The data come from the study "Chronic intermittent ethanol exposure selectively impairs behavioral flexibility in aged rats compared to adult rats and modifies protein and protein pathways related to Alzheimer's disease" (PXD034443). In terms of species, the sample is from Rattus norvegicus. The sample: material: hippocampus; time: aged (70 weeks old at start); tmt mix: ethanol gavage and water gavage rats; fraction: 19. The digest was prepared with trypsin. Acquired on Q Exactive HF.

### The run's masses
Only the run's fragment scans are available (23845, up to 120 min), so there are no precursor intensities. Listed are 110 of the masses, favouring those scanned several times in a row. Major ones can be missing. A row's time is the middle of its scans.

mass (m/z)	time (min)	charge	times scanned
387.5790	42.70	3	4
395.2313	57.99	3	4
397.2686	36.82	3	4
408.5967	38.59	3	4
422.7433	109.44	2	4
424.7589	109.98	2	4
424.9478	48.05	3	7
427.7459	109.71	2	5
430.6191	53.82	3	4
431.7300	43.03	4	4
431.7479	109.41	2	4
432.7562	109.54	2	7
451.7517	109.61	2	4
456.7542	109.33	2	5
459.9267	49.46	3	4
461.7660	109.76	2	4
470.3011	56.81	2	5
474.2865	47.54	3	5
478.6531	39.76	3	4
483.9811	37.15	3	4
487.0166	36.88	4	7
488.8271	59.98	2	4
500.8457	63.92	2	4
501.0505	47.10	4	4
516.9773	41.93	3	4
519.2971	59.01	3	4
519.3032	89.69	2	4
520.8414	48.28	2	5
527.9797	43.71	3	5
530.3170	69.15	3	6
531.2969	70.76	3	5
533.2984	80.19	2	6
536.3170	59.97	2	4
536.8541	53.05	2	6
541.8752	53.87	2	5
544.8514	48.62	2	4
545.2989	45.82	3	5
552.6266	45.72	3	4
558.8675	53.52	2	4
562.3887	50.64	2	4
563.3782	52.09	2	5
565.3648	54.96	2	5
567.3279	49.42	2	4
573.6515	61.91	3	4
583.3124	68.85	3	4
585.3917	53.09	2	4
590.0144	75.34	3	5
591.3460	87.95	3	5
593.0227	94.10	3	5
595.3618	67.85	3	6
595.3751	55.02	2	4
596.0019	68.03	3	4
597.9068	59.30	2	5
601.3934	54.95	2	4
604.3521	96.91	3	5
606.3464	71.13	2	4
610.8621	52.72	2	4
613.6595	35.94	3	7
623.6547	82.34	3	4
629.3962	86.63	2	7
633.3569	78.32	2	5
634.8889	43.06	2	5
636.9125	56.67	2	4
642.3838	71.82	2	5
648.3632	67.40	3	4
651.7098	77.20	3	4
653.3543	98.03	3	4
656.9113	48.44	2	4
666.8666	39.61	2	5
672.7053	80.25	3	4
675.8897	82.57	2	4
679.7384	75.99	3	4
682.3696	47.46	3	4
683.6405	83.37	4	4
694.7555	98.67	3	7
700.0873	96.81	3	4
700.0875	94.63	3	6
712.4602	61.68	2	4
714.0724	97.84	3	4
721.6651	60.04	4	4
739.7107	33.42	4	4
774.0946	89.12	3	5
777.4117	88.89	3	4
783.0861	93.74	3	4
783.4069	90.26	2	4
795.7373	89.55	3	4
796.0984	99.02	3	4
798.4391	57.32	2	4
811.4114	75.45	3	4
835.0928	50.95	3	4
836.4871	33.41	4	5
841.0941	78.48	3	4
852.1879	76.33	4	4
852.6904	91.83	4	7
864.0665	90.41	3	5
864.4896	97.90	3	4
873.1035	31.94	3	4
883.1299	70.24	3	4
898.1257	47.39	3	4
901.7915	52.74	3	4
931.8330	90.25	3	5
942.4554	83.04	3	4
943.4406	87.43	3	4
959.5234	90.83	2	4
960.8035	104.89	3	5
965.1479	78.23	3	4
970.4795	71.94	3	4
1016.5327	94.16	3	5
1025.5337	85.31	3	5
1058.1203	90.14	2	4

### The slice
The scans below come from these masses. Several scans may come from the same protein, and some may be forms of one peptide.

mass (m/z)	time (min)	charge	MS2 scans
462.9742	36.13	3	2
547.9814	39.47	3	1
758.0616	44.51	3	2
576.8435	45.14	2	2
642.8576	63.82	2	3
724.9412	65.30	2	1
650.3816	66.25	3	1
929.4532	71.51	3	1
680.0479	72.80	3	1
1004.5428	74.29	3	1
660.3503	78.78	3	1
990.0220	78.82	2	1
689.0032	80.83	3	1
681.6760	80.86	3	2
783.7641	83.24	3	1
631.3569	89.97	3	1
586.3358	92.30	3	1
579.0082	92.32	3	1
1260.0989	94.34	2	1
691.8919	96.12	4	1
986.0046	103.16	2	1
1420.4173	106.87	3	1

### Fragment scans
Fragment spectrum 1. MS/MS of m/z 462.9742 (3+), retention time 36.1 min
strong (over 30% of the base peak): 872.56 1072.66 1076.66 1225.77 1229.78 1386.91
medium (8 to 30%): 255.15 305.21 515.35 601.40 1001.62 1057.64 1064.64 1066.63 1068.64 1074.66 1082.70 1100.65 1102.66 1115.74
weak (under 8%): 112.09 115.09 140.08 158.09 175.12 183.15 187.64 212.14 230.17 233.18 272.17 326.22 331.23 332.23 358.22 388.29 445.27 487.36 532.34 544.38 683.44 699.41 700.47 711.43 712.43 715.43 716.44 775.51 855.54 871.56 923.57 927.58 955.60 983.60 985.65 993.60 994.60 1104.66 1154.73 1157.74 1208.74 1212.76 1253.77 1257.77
Fragment assignments:
112.09: R-NH3 immonium
158.09: y1-NH3
175.12: y1
255.15: y2-NH3
272.17: y2
305.21: cleaved tag
487.36: a2
515.35: b2
683.44: b4
775.51: y4
855.54: y5-NH3
872.56: y5
985.65: y6
1115.74: b5
1386.91: precursor
Putative IDs:
#1 (+304.21)-PIPAK(+304.21)PR, 99%
From: Myelin-associated oligodendrocyte basic protein (Mobp, Q63327)

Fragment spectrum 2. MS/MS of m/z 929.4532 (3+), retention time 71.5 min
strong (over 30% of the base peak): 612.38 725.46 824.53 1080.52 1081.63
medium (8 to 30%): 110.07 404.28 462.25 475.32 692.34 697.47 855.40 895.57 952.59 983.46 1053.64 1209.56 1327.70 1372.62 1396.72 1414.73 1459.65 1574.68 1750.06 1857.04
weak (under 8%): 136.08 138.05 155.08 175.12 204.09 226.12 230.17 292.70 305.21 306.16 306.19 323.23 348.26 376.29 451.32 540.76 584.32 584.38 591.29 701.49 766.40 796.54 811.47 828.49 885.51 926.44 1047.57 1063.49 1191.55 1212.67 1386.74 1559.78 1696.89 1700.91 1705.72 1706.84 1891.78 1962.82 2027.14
Fragment assignments:
110.07: H immonium
136.08: Y immonium
155.08: int(PG)
175.12: y1
226.12: int(PGA)
305.21: cleaved tag
306.16: y2
376.29: a1
404.28: b1
462.25: y4
475.32: b2
540.76: y10++
584.38: a3
591.29: y5
612.38: b3
692.34: y6
697.47: a4
725.46: b4
796.54: a5
824.53: b5
855.40: y7
895.57: b6
926.44: y8
952.59: b7
983.46: y9
1053.64: a8
1063.49: y10-NH3
1080.52: y10
1081.63: b8
1209.56: y11
1212.67: b9
1327.70: b10
1372.62: y12
1386.74: a11
1396.72: b11-H2O
1414.73: b11
1459.65: y13
1559.78: b12-H2O
1574.68: y14
1705.72: y15
1706.84: b13
1891.78: y17
1962.82: y18
Putative IDs:
#1 (+304.21)-VAHIVAGEMDSYEPGAYTEGVMR, 99%
From: Catenin alpha 3 (Ctnna3, A0A0G2JX81)

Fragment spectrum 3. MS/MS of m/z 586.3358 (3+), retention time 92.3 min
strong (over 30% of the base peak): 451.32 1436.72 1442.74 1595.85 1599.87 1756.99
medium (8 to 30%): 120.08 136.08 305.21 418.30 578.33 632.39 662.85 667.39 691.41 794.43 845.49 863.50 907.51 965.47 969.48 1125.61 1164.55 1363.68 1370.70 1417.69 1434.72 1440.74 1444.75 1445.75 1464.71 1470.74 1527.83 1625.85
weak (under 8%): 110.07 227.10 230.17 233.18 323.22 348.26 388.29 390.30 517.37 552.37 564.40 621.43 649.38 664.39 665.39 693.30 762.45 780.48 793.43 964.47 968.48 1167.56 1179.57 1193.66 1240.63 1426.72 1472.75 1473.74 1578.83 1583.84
Fragment assignments: none made
Putative IDs: unknown

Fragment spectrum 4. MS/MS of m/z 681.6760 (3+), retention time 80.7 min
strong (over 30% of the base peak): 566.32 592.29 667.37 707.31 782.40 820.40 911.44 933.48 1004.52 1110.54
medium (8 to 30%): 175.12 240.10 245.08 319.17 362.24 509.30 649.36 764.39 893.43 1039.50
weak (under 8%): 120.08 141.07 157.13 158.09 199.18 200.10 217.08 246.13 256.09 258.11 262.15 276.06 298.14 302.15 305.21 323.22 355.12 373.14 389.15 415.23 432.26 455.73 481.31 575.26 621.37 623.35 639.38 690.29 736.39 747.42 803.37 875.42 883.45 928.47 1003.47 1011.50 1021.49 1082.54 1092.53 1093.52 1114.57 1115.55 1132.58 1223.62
Fragment assignments:
120.08: F immonium
158.09: y1-NH3
175.12: y1
200.10: int(QA)
217.08: int(TD)
240.10: int(EQ-H2O)
245.08: int(DE)
258.11: int(EQ)
262.15: y2
276.06: int(DC(+57.02))
302.15: y3-NH3
305.21: cleaved tag
319.17: y3
355.12: int(DEQ-H2O)
362.24: b1
373.14: int(DEQ)
389.15: int(IDC(+57.02))
415.23: y4-NH3
432.26: y4
481.31: a2
509.30: b2
566.32: b3
575.26: y5-NH3
592.29: y5
639.38: a4
649.36: b4-H2O
667.37: b4
690.29: y6-NH3
707.31: y6
764.39: b5-H2O
782.40: b5
803.37: y7-NH3
820.40: y7
883.45: a6
893.43: b6-H2O
911.44: b6
933.48: y8
1004.52: y9
1011.50: a7
1021.49: b7-H2O
1039.50: b7
1082.54: a8
1092.53: b8-H2O
1093.52: b8-NH3
1110.54: b8
1114.57: y10-H2O
1115.55: y10-NH3
1132.58: y10
1223.62: b9
Putative IDs:
#1 (+304.21)-GFGTDEQAIIDC(+57.02)LGSR, 99%
From: Annexin (Anxa11, F7FLB7)

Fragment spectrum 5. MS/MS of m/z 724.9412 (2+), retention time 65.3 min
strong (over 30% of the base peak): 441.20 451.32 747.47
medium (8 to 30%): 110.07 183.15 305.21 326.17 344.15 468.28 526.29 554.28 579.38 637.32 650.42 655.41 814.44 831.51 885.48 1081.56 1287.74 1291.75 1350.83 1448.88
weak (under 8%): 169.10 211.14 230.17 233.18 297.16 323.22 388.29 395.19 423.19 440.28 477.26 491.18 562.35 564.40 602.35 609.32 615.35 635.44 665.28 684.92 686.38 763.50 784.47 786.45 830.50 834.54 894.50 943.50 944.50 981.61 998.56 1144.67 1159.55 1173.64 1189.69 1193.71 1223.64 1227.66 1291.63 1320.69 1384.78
Fragment assignments:
305.21: cleaved tag
440.28: a1
451.32: y1
468.28: b1
564.40: y2
615.35: b2
635.44: y3
686.38: b3
763.50: y4
786.45: a4
814.44: b4
834.54: y5
885.48: b5
981.61: y6
998.56: b6
1448.88: precursor
Putative IDs:
#1 (+304.21)-YFAQALK(+304.21), 99%
From: ER membrane protein complex subunit 2 (Emc2, B0BNG0)

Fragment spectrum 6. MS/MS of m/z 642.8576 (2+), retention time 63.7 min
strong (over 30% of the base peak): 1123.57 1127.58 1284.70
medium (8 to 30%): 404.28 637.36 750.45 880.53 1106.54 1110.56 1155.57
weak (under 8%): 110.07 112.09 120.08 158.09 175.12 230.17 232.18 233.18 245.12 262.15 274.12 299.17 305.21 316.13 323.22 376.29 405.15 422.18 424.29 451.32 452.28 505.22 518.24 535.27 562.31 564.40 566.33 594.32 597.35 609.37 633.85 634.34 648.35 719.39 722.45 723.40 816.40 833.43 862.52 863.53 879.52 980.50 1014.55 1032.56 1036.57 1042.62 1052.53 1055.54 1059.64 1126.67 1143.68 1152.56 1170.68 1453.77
Fragment assignments:
112.09: R-NH3 immonium
120.08: F immonium
158.09: y1-NH3
175.12: y1
245.12: y2-NH3
262.15: y2
305.21: cleaved tag
405.15: y3-NH3
422.18: y3
424.29: a1
452.28: b1
518.24: y4-NH3
535.27: y4
566.33: b2
609.37: a3
633.85: precursor-H2O++
634.34: precursor-NH3++
637.36: b3
648.35: y5
719.39: y6
722.45: a4
750.45: b4
816.40: y7-NH3
833.43: y7
863.53: b5
1284.70: precursor
Putative IDs:
#1 (+304.21)-FNAILC(+57.02)SR, 99%
From: Annexin (Anxa11, F7FLB7)

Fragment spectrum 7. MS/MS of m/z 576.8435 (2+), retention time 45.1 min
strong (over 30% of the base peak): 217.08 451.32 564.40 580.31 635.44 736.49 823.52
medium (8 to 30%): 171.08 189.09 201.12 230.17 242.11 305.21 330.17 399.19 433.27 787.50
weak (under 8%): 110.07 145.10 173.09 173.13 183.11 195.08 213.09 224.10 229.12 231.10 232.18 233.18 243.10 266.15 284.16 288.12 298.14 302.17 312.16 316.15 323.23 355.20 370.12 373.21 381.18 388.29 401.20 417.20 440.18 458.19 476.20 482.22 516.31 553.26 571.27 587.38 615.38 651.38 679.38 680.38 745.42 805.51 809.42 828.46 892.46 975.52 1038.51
Fragment assignments: none made
Putative IDs: unassigned

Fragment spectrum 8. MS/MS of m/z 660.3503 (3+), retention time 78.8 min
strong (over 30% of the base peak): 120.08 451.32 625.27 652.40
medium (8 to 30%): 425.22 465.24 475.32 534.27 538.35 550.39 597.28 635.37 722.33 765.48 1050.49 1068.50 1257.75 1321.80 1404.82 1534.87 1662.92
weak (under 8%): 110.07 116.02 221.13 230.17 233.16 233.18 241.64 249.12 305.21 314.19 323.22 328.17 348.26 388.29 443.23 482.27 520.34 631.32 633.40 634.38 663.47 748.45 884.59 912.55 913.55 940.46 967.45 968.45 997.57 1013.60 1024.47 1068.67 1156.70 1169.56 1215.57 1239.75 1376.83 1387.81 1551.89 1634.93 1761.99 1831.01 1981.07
Fragment assignments:
120.08: F immonium
221.13: int(FT-CO)
249.12: int(FT)
305.21: cleaved tag
443.23: int(PPFT)
451.32: y1
465.24: b1
520.34: y2-H2O
538.35: y2
597.28: a2
625.27: b2
634.38: y3-H2O
635.37: y3-NH3
652.40: y3
722.33: b3
748.45: y4-NH3
765.48: y4
912.55: y5
1013.60: y6
Putative IDs:
#1 (+304.21)-C(+57.02)C(+57.02)PPFTFLNSK(+304.21), 99%
From: Myelin-associated oligodendrocyte basic protein (Mobp, Q63327)

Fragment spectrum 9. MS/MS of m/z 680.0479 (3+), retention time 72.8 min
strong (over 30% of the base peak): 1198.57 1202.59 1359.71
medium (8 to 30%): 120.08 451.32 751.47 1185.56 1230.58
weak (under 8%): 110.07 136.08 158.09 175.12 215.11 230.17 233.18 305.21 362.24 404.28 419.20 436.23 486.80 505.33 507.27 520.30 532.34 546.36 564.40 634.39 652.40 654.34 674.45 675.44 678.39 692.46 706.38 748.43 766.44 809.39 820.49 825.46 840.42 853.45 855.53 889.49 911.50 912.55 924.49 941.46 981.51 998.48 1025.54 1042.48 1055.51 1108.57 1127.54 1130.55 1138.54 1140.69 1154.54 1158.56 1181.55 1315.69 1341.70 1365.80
Fragment assignments:
120.08: F immonium
136.08: Y immonium
305.21: cleaved tag
404.28: b1
451.32: y1
505.33: b2
564.40: y2
634.39: b3-H2O
652.40: b3
674.45: y3-H2O
675.44: y3-NH3
692.46: y3
751.47: b4
855.53: y4
911.50: b5
912.55: y5
1025.54: b6
1108.57: b7-H2O
Putative IDs:
#1 (+304.21)-VTFVC(+57.02)NTGYQLK(+304.21), 90%
From: Complement component receptor 1-like protein (Cr1l, Q63135)

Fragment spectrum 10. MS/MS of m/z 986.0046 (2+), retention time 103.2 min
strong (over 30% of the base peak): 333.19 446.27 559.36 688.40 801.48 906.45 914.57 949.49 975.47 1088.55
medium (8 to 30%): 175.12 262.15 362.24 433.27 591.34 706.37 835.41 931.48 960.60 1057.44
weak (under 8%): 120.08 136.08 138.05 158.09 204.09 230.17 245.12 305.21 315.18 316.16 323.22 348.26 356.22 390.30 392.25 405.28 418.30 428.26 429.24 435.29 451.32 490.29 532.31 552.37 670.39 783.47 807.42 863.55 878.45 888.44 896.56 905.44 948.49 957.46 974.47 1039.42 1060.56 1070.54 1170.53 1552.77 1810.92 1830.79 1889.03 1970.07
Fragment assignments:
158.09: y1-NH3
175.12: y1
245.12: y2-NH3
262.15: y2
305.21: cleaved tag
315.18: y3-H2O
316.16: y3-NH3
333.19: y3
356.22: int(LIE)
362.24: b1
405.28: a2
428.26: y4-H2O
429.24: y4-NH3
433.27: b2
446.27: y4
490.29: b3
559.36: y5
591.34: b4
670.39: y6-H2O
688.40: y6
706.37: b5
783.47: y7-H2O
801.48: y7
807.42: a6
835.41: b6
878.45: a7
888.44: b7-H2O
896.56: y8-H2O
906.45: b7
914.57: y8
1039.42: b8-H2O
1057.44: b8
1170.53: b9
Putative IDs:
#1 (+304.21)-GAGTDEAC(+47.98)LIEILASR, 90%
From: Annexin (Anxa11, F7FLB7)

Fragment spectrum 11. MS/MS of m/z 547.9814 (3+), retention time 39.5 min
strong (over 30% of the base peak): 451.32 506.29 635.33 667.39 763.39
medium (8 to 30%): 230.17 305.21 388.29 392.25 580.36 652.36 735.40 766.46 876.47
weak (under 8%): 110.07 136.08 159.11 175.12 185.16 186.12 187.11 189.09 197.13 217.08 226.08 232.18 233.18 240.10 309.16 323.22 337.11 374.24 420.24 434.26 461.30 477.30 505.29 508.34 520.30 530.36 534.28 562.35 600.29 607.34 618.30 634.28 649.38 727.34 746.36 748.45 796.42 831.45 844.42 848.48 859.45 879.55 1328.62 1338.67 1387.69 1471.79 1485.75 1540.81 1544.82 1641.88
Fragment assignments:
159.11: int(VS-CO)
187.11: int(VS)
189.09: int(SE-CO)
217.08: int(SE)
305.21: cleaved tag
392.25: b1
451.32: y1
506.29: b2
562.35: y2-H2O
580.36: y2
607.34: a3
618.30: b3-NH3
635.33: b3
649.38: y3-H2O
667.39: y3
735.40: a4
746.36: b4-NH3
748.45: y4-H2O
763.39: b4
766.46: y4
848.48: a5
859.45: b5-NH3
876.47: b5
879.55: y5
Putative IDs:
#1 (+304.21)-SNEQIVSEK(+304.21), 99%
From: Calpastatin (Cast, P27321)

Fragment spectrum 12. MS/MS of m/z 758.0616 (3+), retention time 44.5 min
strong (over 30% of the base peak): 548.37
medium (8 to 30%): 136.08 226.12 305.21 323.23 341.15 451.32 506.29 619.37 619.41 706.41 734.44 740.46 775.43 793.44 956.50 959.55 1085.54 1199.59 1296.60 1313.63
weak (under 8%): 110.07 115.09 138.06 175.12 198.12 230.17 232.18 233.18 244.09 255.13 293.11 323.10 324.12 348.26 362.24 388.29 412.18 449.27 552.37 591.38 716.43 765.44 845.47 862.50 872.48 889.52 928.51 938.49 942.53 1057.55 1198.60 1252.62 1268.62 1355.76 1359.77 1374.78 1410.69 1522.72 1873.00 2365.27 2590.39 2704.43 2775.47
Fragment assignments:
136.08: Y immonium
198.12: int(PQ-CO)
226.12: int(PQ)
244.09: int(EN)
293.11: int(YE)
305.21: cleaved tag
341.15: int(PQD)
362.24: b1
412.18: int(PQDA)
449.27: b2
451.32: y1
506.29: b3
548.37: y2
591.38: a4
619.37: b4
619.41: y3
706.41: b5
716.43: y4-H2O
734.44: y4
765.44: a6
775.43: b6-H2O
793.44: b6
845.47: y5-NH3
862.50: y5
928.51: a7
938.49: b7-H2O
942.53: y6-NH3
956.50: b7
959.55: y6
1057.55: a8
1085.54: b8
1199.59: b9
1296.60: b10-NH3
1313.63: b10
1410.69: b11
Putative IDs:
#1 (+304.21)-GSGISSYENNPQDAPK(+304.21), 99%
From: Ectonucleoside triphosphate diphosphohydrolase 3 (Entpd3, A0A0G2K5S7)

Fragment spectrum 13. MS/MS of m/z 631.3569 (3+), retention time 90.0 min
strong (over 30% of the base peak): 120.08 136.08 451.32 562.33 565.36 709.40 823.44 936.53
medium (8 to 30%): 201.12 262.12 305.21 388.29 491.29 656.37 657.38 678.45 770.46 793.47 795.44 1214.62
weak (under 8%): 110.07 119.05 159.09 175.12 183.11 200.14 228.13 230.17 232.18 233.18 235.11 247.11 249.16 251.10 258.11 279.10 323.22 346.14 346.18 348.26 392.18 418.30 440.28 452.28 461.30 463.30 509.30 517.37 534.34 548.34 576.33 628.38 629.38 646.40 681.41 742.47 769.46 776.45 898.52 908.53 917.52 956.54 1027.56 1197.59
Fragment assignments:
120.08: F immonium
136.08: Y immonium
159.09: W immonium
200.14: int(NL-CO)
228.13: int(NL)
251.10: int(YD-CO)
262.12: int(FN)
279.10: int(YD)
305.21: cleaved tag
392.18: int(LYD)
451.32: y1
463.30: a1
491.29: b1
534.34: a2
548.34: y2-NH3
562.33: b2
565.36: y2
678.45: y3
681.41: a3
709.40: b3
776.45: y4-NH3
793.47: y4
795.44: a4
823.44: b4
908.53: a5
936.53: b5
956.54: y5
1197.59: b7-NH3
1214.62: b7
Putative IDs:
#1 (+304.21)-WAFNLYDINK(+304.21), 50%
#2 (+304.21)-WAFNLYDLNK(+304.21), 50%
Leucine and isoleucine cannot be told apart here.
From: A-type potassium channel modulatory protein KCNIP2 (Kcnip2, Q9JM59) (or a close relative)

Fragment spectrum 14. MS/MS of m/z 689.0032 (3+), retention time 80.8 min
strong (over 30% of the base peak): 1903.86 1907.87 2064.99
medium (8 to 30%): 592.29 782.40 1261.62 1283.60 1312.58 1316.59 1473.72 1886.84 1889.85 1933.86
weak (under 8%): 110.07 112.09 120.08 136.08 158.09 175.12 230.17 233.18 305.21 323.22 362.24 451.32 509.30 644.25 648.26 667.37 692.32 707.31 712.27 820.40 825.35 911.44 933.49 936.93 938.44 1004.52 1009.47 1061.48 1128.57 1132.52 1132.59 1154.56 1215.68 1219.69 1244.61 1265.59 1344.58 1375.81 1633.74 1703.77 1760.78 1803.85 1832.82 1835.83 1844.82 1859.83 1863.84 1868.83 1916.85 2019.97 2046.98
Against scan 4, the neutral mass is about 21.98 Da heavier. The peaks in common include that scan's b5, y1, y5, y6, y7, y8, y9 and y10. Moved by the same mass: that scan's b7 to 1061.48, b8 to 1132.52.
Fragment assignments:
112.09: R-NH3 immonium
120.08: F immonium
158.09: y1-NH3
175.12: y1
305.21: cleaved tag
362.24: b1
509.30: b2
592.29: y5
667.37: b4
707.31: y6
782.40: b5
820.40: y7
933.49: y8
1004.52: y9
1061.48: b7
1132.52: b8
1132.59: y10
1265.59: y11-H2O
1283.60: y11
1473.72: b11
1633.74: b12
1703.77: y15
1803.85: b14
2064.99: precursor
Putative IDs:
#1 (+304.21)-GFGTDEQAIIDC(+57.02)LGSR and a sodium ion in place of a proton (+21.982 Da), position not fixed by the fragments, 90%
From: Annexin (Anxa11, F7FLB7)

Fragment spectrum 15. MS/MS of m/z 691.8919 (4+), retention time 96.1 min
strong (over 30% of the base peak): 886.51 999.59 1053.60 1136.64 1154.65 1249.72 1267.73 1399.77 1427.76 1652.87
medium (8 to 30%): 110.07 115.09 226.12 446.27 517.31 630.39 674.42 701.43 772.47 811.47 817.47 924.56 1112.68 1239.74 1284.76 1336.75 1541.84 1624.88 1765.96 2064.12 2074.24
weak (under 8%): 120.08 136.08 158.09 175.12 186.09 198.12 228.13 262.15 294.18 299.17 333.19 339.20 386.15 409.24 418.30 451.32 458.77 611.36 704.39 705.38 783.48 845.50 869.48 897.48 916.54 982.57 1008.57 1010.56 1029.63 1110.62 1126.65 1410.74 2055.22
Fragment assignments:
110.07: H immonium
158.09: y1-NH3
175.12: y1
186.09: int(AN)
198.12: int(PQ-CO)
226.12: int(PQ)
228.13: int(IN)
262.15: y2
299.17: int(INA)
333.19: y3
339.20: int(PQI)
386.15: int(C(+57.02)PQ)
418.30: b1
446.27: y4
517.31: y5
630.39: y6
674.42: b4
701.43: y7
705.38: b10-H2O++
772.47: y8
783.48: a5
811.47: b5
869.48: y9-NH3
886.51: y9
924.56: b6
982.57: y10-NH3
999.59: y10
1053.60: b7
1112.68: y11
1126.65: a8
1136.64: b8-H2O
1154.65: b8
1239.74: a9
1249.72: b9-H2O
1267.73: b9
1399.77: a10
1410.74: b10-NH3
1427.76: b10
1624.88: a12
1652.87: b12
1765.96: b13
2064.12: b16
Putative IDs:
#1 (+304.21)-IAANHLETLC(+57.02)PQIINAALALASR, 99%
From: Catenin alpha 3 (Ctnna3, A0A0G2JX81)

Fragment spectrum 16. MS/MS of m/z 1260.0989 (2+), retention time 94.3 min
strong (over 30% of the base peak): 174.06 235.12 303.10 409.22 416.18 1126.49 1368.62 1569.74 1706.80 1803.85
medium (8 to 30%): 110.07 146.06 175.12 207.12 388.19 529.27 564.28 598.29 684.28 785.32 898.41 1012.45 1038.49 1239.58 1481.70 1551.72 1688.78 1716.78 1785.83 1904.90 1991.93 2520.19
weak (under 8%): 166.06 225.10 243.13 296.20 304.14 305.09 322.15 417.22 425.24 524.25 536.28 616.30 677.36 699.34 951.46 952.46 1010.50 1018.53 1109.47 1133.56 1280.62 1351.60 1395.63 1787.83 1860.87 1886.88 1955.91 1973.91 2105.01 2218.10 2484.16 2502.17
Fragment assignments:
110.07: H immonium
146.06: a1
174.06: b1
175.12: y1
207.12: int(PH-CO)
225.10: int(HS)
235.12: int(PH)
243.13: int(EL)
303.10: b2
304.14: int(PHS-H2O)
322.15: int(PHS)
388.19: a3
409.22: y3
416.18: b3
524.25: y4
529.27: b4
564.28: int(PHSIE)
598.29: b5-H2O
616.30: b5
677.36: int(PHSIEI)
684.28: y5
699.34: b6-H2O
785.32: y6
898.41: y7
951.46: b8
952.46: b8 isotope
1010.50: a9
1012.45: y8
1038.49: b9
1109.47: y9-NH3
1126.49: y9
1133.56: b10-H2O
1239.58: y10
1280.62: b11
1351.60: y11-NH3
1368.62: y11
1481.70: y12
1551.72: y13-NH3
1688.78: y14-NH3
1785.83: y15-NH3
1886.88: y16-NH3
1973.91: y17-NH3
Putative IDs:
#1 (+42.01)-MELLSTPHSIEINNITC(+57.02)DSFR, 99%
From: Phytanoyl-CoA hydroxylase-interacting protein (Phyhip, Q568Z9)

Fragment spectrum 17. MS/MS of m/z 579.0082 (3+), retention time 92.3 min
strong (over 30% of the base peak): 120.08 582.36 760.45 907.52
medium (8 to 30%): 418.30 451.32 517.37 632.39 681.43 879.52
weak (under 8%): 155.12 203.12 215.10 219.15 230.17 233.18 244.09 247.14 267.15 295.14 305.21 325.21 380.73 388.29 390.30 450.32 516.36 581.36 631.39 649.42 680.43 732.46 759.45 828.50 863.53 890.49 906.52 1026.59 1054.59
Fragment assignments:
120.08: F immonium
215.10: int(VD)
219.15: int(FV-CO)
244.09: int(DQ)
247.14: int(FV)
267.15: int(FF-CO)
295.14: int(FF)
305.21: cleaved tag
390.30: a1
418.30: b1
451.32: y1
517.37: b2
582.36: y2
632.39: b3
681.43: y3
732.46: a4
760.45: b4
828.50: y4
879.52: a5
890.49: b5-NH3
907.52: b5
1026.59: a6
1054.59: b6
Putative IDs:
#1 (+304.21)-LVDQFFVMK(+304.21), 99%
From: Dedicator of cytokinesis protein 4 (Dock4, A0A8I5ZNR8)

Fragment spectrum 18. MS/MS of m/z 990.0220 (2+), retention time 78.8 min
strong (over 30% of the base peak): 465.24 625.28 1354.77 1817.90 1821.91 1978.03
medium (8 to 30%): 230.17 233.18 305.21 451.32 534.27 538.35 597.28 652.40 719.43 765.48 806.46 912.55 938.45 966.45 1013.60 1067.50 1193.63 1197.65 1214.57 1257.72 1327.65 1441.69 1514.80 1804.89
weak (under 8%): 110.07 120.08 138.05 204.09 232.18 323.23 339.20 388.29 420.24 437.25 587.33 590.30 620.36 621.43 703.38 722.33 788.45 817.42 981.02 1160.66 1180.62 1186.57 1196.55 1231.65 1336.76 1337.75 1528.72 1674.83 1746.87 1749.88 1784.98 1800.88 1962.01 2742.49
Same neutral mass as scan 8, in a different charge state and at about the same time. Recurring here: that scan's b2, b3, y1, y2, y3, y4, y5 and y6.
Fragment assignments:
120.08: F immonium
305.21: cleaved tag
437.25: a1
451.32: y1
465.24: b1
538.35: y2
590.30: int(PPFTF)
597.28: a2
620.36: y8-H2O++
625.28: b2
652.40: y3
703.38: int(PPFTFL)
722.33: b3
765.48: y4
912.55: y5
938.45: a5
966.45: b5
981.02: precursor-H2O++
1013.60: y6
1067.50: b6
1160.66: y7
1186.57: a7
1196.55: b7-H2O
1214.57: b7
1257.72: y8
1327.65: b8
1336.76: y9-H2O
1337.75: y9-NH3
1354.77: y9
1441.69: b9
1514.80: y10
1528.72: b10
Putative IDs:
#1 (+304.21)-C(+57.02)C(+57.02)PPFTFLNSK(+304.21), 99%
From: Myelin-associated oligodendrocyte basic protein (Mobp, Q63327)

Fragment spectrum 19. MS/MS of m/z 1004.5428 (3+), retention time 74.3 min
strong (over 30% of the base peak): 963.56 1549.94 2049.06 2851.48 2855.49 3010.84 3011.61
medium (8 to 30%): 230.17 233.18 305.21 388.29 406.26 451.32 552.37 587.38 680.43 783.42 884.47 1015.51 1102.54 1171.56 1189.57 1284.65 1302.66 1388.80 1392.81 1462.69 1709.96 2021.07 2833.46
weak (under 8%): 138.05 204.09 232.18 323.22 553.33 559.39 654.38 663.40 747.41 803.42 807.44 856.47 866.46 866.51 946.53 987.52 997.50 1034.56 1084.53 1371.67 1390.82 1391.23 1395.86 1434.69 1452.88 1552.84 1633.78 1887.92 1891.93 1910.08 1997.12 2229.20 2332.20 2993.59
Fragment assignments:
305.21: cleaved tag
406.26: b1
451.32: y1
552.37: y2
553.33: b2
587.38: int(PGK(+304.21))
654.38: b3
663.40: y3-NH3
680.43: y3
747.41: int(C(+57.02)PGK(+304.21))
783.42: b4
856.47: a5
866.46: b5-H2O
866.51: y4
884.47: b5
946.53: y5-NH3
963.56: y5
987.52: a6
997.50: b6-H2O
1015.51: b6
1084.53: b7-H2O
1102.54: b7
1171.56: b8-H2O
1189.57: b8
1284.65: b9-H2O
1302.66: b9
1395.86: y6
1434.69: a10
1452.88: y7
1462.69: b10
1549.94: y8
1709.96: y9
1910.08: y11
1997.12: y12
2021.07: a13
2049.06: b13
2229.20: y14
2332.20: b15
3011.61: precursor
Putative IDs:
#1 (+304.21)-TFTETMSSLC(+57.02)PGK(+304.21)PWQTK(+304.21), 99%
From: MYG1 exonuclease (Myg1, Q641W2)

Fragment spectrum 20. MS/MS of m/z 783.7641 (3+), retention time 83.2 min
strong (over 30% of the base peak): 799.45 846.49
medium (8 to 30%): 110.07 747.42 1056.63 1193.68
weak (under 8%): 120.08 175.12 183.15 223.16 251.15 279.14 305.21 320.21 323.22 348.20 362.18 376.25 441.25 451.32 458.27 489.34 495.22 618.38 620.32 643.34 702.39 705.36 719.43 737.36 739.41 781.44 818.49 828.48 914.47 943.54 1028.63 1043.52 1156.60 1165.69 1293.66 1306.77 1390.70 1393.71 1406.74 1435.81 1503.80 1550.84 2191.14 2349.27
Fragment assignments:
110.07: H immonium
120.08: F immonium
175.12: y1
223.16: int(IH-CO)
251.15: int(IH)
305.21: cleaved tag
348.20: int(PIH)
376.25: b1
441.25: y4-NH3
458.27: y4
489.34: b2
495.22: int(HIED)
618.38: b3
702.39: y6
705.36: int(PIHIED)
719.43: a4
747.42: b4
781.44: y7-H2O
799.45: y7
818.49: a5
828.48: b5-H2O
846.49: b5
914.47: y8
943.54: b6
1028.63: a7
1043.52: y9
1056.63: b7
1156.60: y10
1165.69: a8
1193.68: b8
1293.66: y11
1306.77: b9
1406.74: y12
1435.81: b10
1503.80: y13
1550.84: b11
2349.27: precursor
Putative IDs:
#1 (+304.21)-ALEEVPIHIEDPPFPSVR, 99%
From: Capping protein regulator and myosin 1 linker 1 (Carmil1, A0A8I6A2B1)

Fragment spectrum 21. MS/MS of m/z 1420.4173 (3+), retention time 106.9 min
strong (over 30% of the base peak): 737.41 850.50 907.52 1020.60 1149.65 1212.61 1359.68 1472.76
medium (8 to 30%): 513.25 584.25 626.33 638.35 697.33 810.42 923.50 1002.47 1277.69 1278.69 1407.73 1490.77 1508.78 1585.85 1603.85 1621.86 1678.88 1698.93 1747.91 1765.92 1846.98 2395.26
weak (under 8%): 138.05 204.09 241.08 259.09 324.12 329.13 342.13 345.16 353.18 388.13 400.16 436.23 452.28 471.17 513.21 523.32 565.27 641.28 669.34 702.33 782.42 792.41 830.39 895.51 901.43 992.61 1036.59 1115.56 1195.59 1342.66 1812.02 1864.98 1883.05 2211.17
Fragment assignments:
241.08: int(EE-H2O)
259.09: int(EE)
329.13: int(PAC(+57.02))
345.16: int(C(+57.02)AL)
353.18: int(PSPA)
388.13: int(EEE)
400.16: int(PAC(+57.02)A)
436.23: y3
452.28: b1
513.21: int(PSPAC(+57.02))
513.25: int(PAC(+57.02)AL)
523.32: b2
565.27: y4
584.25: int(PSPAC(+57.02)A)
626.33: int(PAC(+57.02)ALL)
638.35: b3
702.33: y5
737.41: b4
830.39: y6
850.50: b5
901.43: y7
907.52: b6
992.61: a7
1002.47: y8
1020.60: b7
1115.56: y9
1149.65: b8
1195.59: y10-NH3
1212.61: y10
1278.69: b9
1342.66: y11-NH3
1359.68: y11
1407.73: b10
1472.76: y12
1490.77: b11-H2O
1508.78: b11
1585.85: y13
1603.85: b12-H2O
1621.86: b12
1678.88: b13
1698.93: y14
1747.91: b14-H2O
1765.92: b14
1812.02: y15
1846.98: b15-H2O
1864.98: b15
1883.05: y16
2211.17: y19
2395.26: y21
Putative IDs:
#1 (+304.21)-FADVLGLEEETLGSVPSPAC(+57.02)ALLLLFPLTAQHENFR, 99%
From: Ubiquitin carboxyl-terminal hydrolase isozyme L1 (Uchl1, Q00981)

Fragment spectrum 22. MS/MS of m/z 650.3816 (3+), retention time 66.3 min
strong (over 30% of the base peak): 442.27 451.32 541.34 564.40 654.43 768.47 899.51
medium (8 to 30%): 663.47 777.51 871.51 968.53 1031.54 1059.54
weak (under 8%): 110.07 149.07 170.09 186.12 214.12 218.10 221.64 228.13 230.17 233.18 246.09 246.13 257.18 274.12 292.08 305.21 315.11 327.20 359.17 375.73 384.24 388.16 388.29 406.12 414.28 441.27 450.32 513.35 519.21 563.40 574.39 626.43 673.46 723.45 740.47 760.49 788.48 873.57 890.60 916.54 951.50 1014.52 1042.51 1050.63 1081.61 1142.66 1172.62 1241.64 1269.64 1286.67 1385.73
Fragment assignments:
110.07: H immonium
186.12: int(NV-CO)
214.12: int(NV)
218.10: int(NM-CO)
221.64: b1++
228.13: int(IN)
246.09: int(NM)
246.13: int(C(+57.02)L-CO)
274.12: int(C(+57.02)L)
292.08: int(MC(+57.02))
305.21: cleaved tag
327.20: int(VIN)
359.17: int(INM)
375.73: b4-H2O++
388.16: int(C(+57.02)LN)
406.12: int(NMC(+57.02))
414.28: a1
442.27: b1
451.32: y1
513.35: a2
519.21: int(INMC(+57.02))
541.34: b2
564.40: y2
626.43: a3
654.43: b3
663.47: y3
740.47: a4
760.49: y4-NH3
768.47: b4
777.51: y4
871.51: a5
873.57: y5-NH3
890.60: y5
899.51: b5
1031.54: a6
1042.51: b6-NH3
1050.63: y6
1059.54: b6
1172.62: b7
1269.64: b8-NH3
1286.67: b8
1385.73: b9
Putative IDs:
#1 (+304.21)-HVINMC(+57.02)LNVIK(+304.21), 99%
From: COP9 signalosome complex subunit 1 (Gps1, P97834)

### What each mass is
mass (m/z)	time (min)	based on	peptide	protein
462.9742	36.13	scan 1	(+304.21)-PIPAK(+304.21)PR	Mobp
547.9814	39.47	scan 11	(+304.21)-SNEQIVSEK(+304.21)	Cast
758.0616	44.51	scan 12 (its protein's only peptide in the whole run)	(+304.21)-GSGISSYENNPQDAPK(+304.21)	Entpd3 (rests on one peptide)
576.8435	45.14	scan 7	unknown	-
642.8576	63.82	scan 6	(+304.21)-FNAILC(+57.02)SR	Anxa11
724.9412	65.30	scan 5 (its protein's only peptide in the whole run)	(+304.21)-YFAQALK(+304.21)	Emc2 (rests on one peptide)
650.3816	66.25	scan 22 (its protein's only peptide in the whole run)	(+304.21)-HVINMC(+57.02)LNVIK(+304.21)	Gps1 (rests on one peptide)
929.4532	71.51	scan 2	(+304.21)-VAHIVAGEMDSYEPGAYTEGVMR	Ctnna3
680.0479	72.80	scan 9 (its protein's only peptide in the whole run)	(+304.21)-VTFVC(+57.02)NTGYQLK(+304.21)	Cr1l (rests on one peptide)
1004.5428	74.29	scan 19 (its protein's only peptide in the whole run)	(+304.21)-TFTETMSSLC(+57.02)PGK(+304.21)PWQTK(+304.21)	Myg1 (rests on one peptide)
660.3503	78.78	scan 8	(+304.21)-C(+57.02)C(+57.02)PPFTFLNSK(+304.21)	Mobp
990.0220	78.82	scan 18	(+304.21)-C(+57.02)C(+57.02)PPFTFLNSK(+304.21)	Mobp
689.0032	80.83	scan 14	(+304.21)-GFGTDEQAIIDC(+57.02)LGSR plus a sodium ion in place of a proton (+21.982 Da), site not determined	Anxa11
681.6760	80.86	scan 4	(+304.21)-GFGTDEQAIIDC(+57.02)LGSR	Anxa11
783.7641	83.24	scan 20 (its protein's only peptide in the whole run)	(+304.21)-ALEEVPIHIEDPPFPSVR	Carmil1 (rests on one peptide)
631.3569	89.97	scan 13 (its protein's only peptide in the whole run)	(+304.21)-WAFNLYDINK(+304.21) (I or L uncertain)	Kcnip2 (or a close relative) (rests on one peptide)
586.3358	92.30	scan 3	unknown	-
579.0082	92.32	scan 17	(+304.21)-LVDQFFVMK(+304.21)	Dock4
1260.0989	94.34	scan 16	(+42.01)-MELLSTPHSIEINNITC(+57.02)DSFR	Phyhip
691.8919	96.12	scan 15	(+304.21)-IAANHLETLC(+57.02)PQIINAALALASR	Ctnna3
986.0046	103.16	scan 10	(+304.21)-GAGTDEAC(+47.98)LIEILASR	Anxa11
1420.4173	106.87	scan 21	(+304.21)-FADVLGLEEETLGSVPSPAC(+57.02)ALLLLFPLTAQHENFR	Uchl1

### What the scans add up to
- Scans 1, 8 and 18: 2 peptides of Myelin-associated oligodendrocyte basic protein (Mobp, Q63327). These scans cover residues 26-36 and 109-115 of its 170 residues.
- Scans 2 and 15: 2 peptides of Catenin alpha 3 (Ctnna3, A0A0G2JX81). These scans cover residues 466-488 and 566-588 of its 914 residues.
- Scans 4, 6, 10 and 14: 3 peptides of Annexin (Anxa11, F7FLB7). These scans cover residues 316-331, 388-403 and 480-487 of its 606 residues.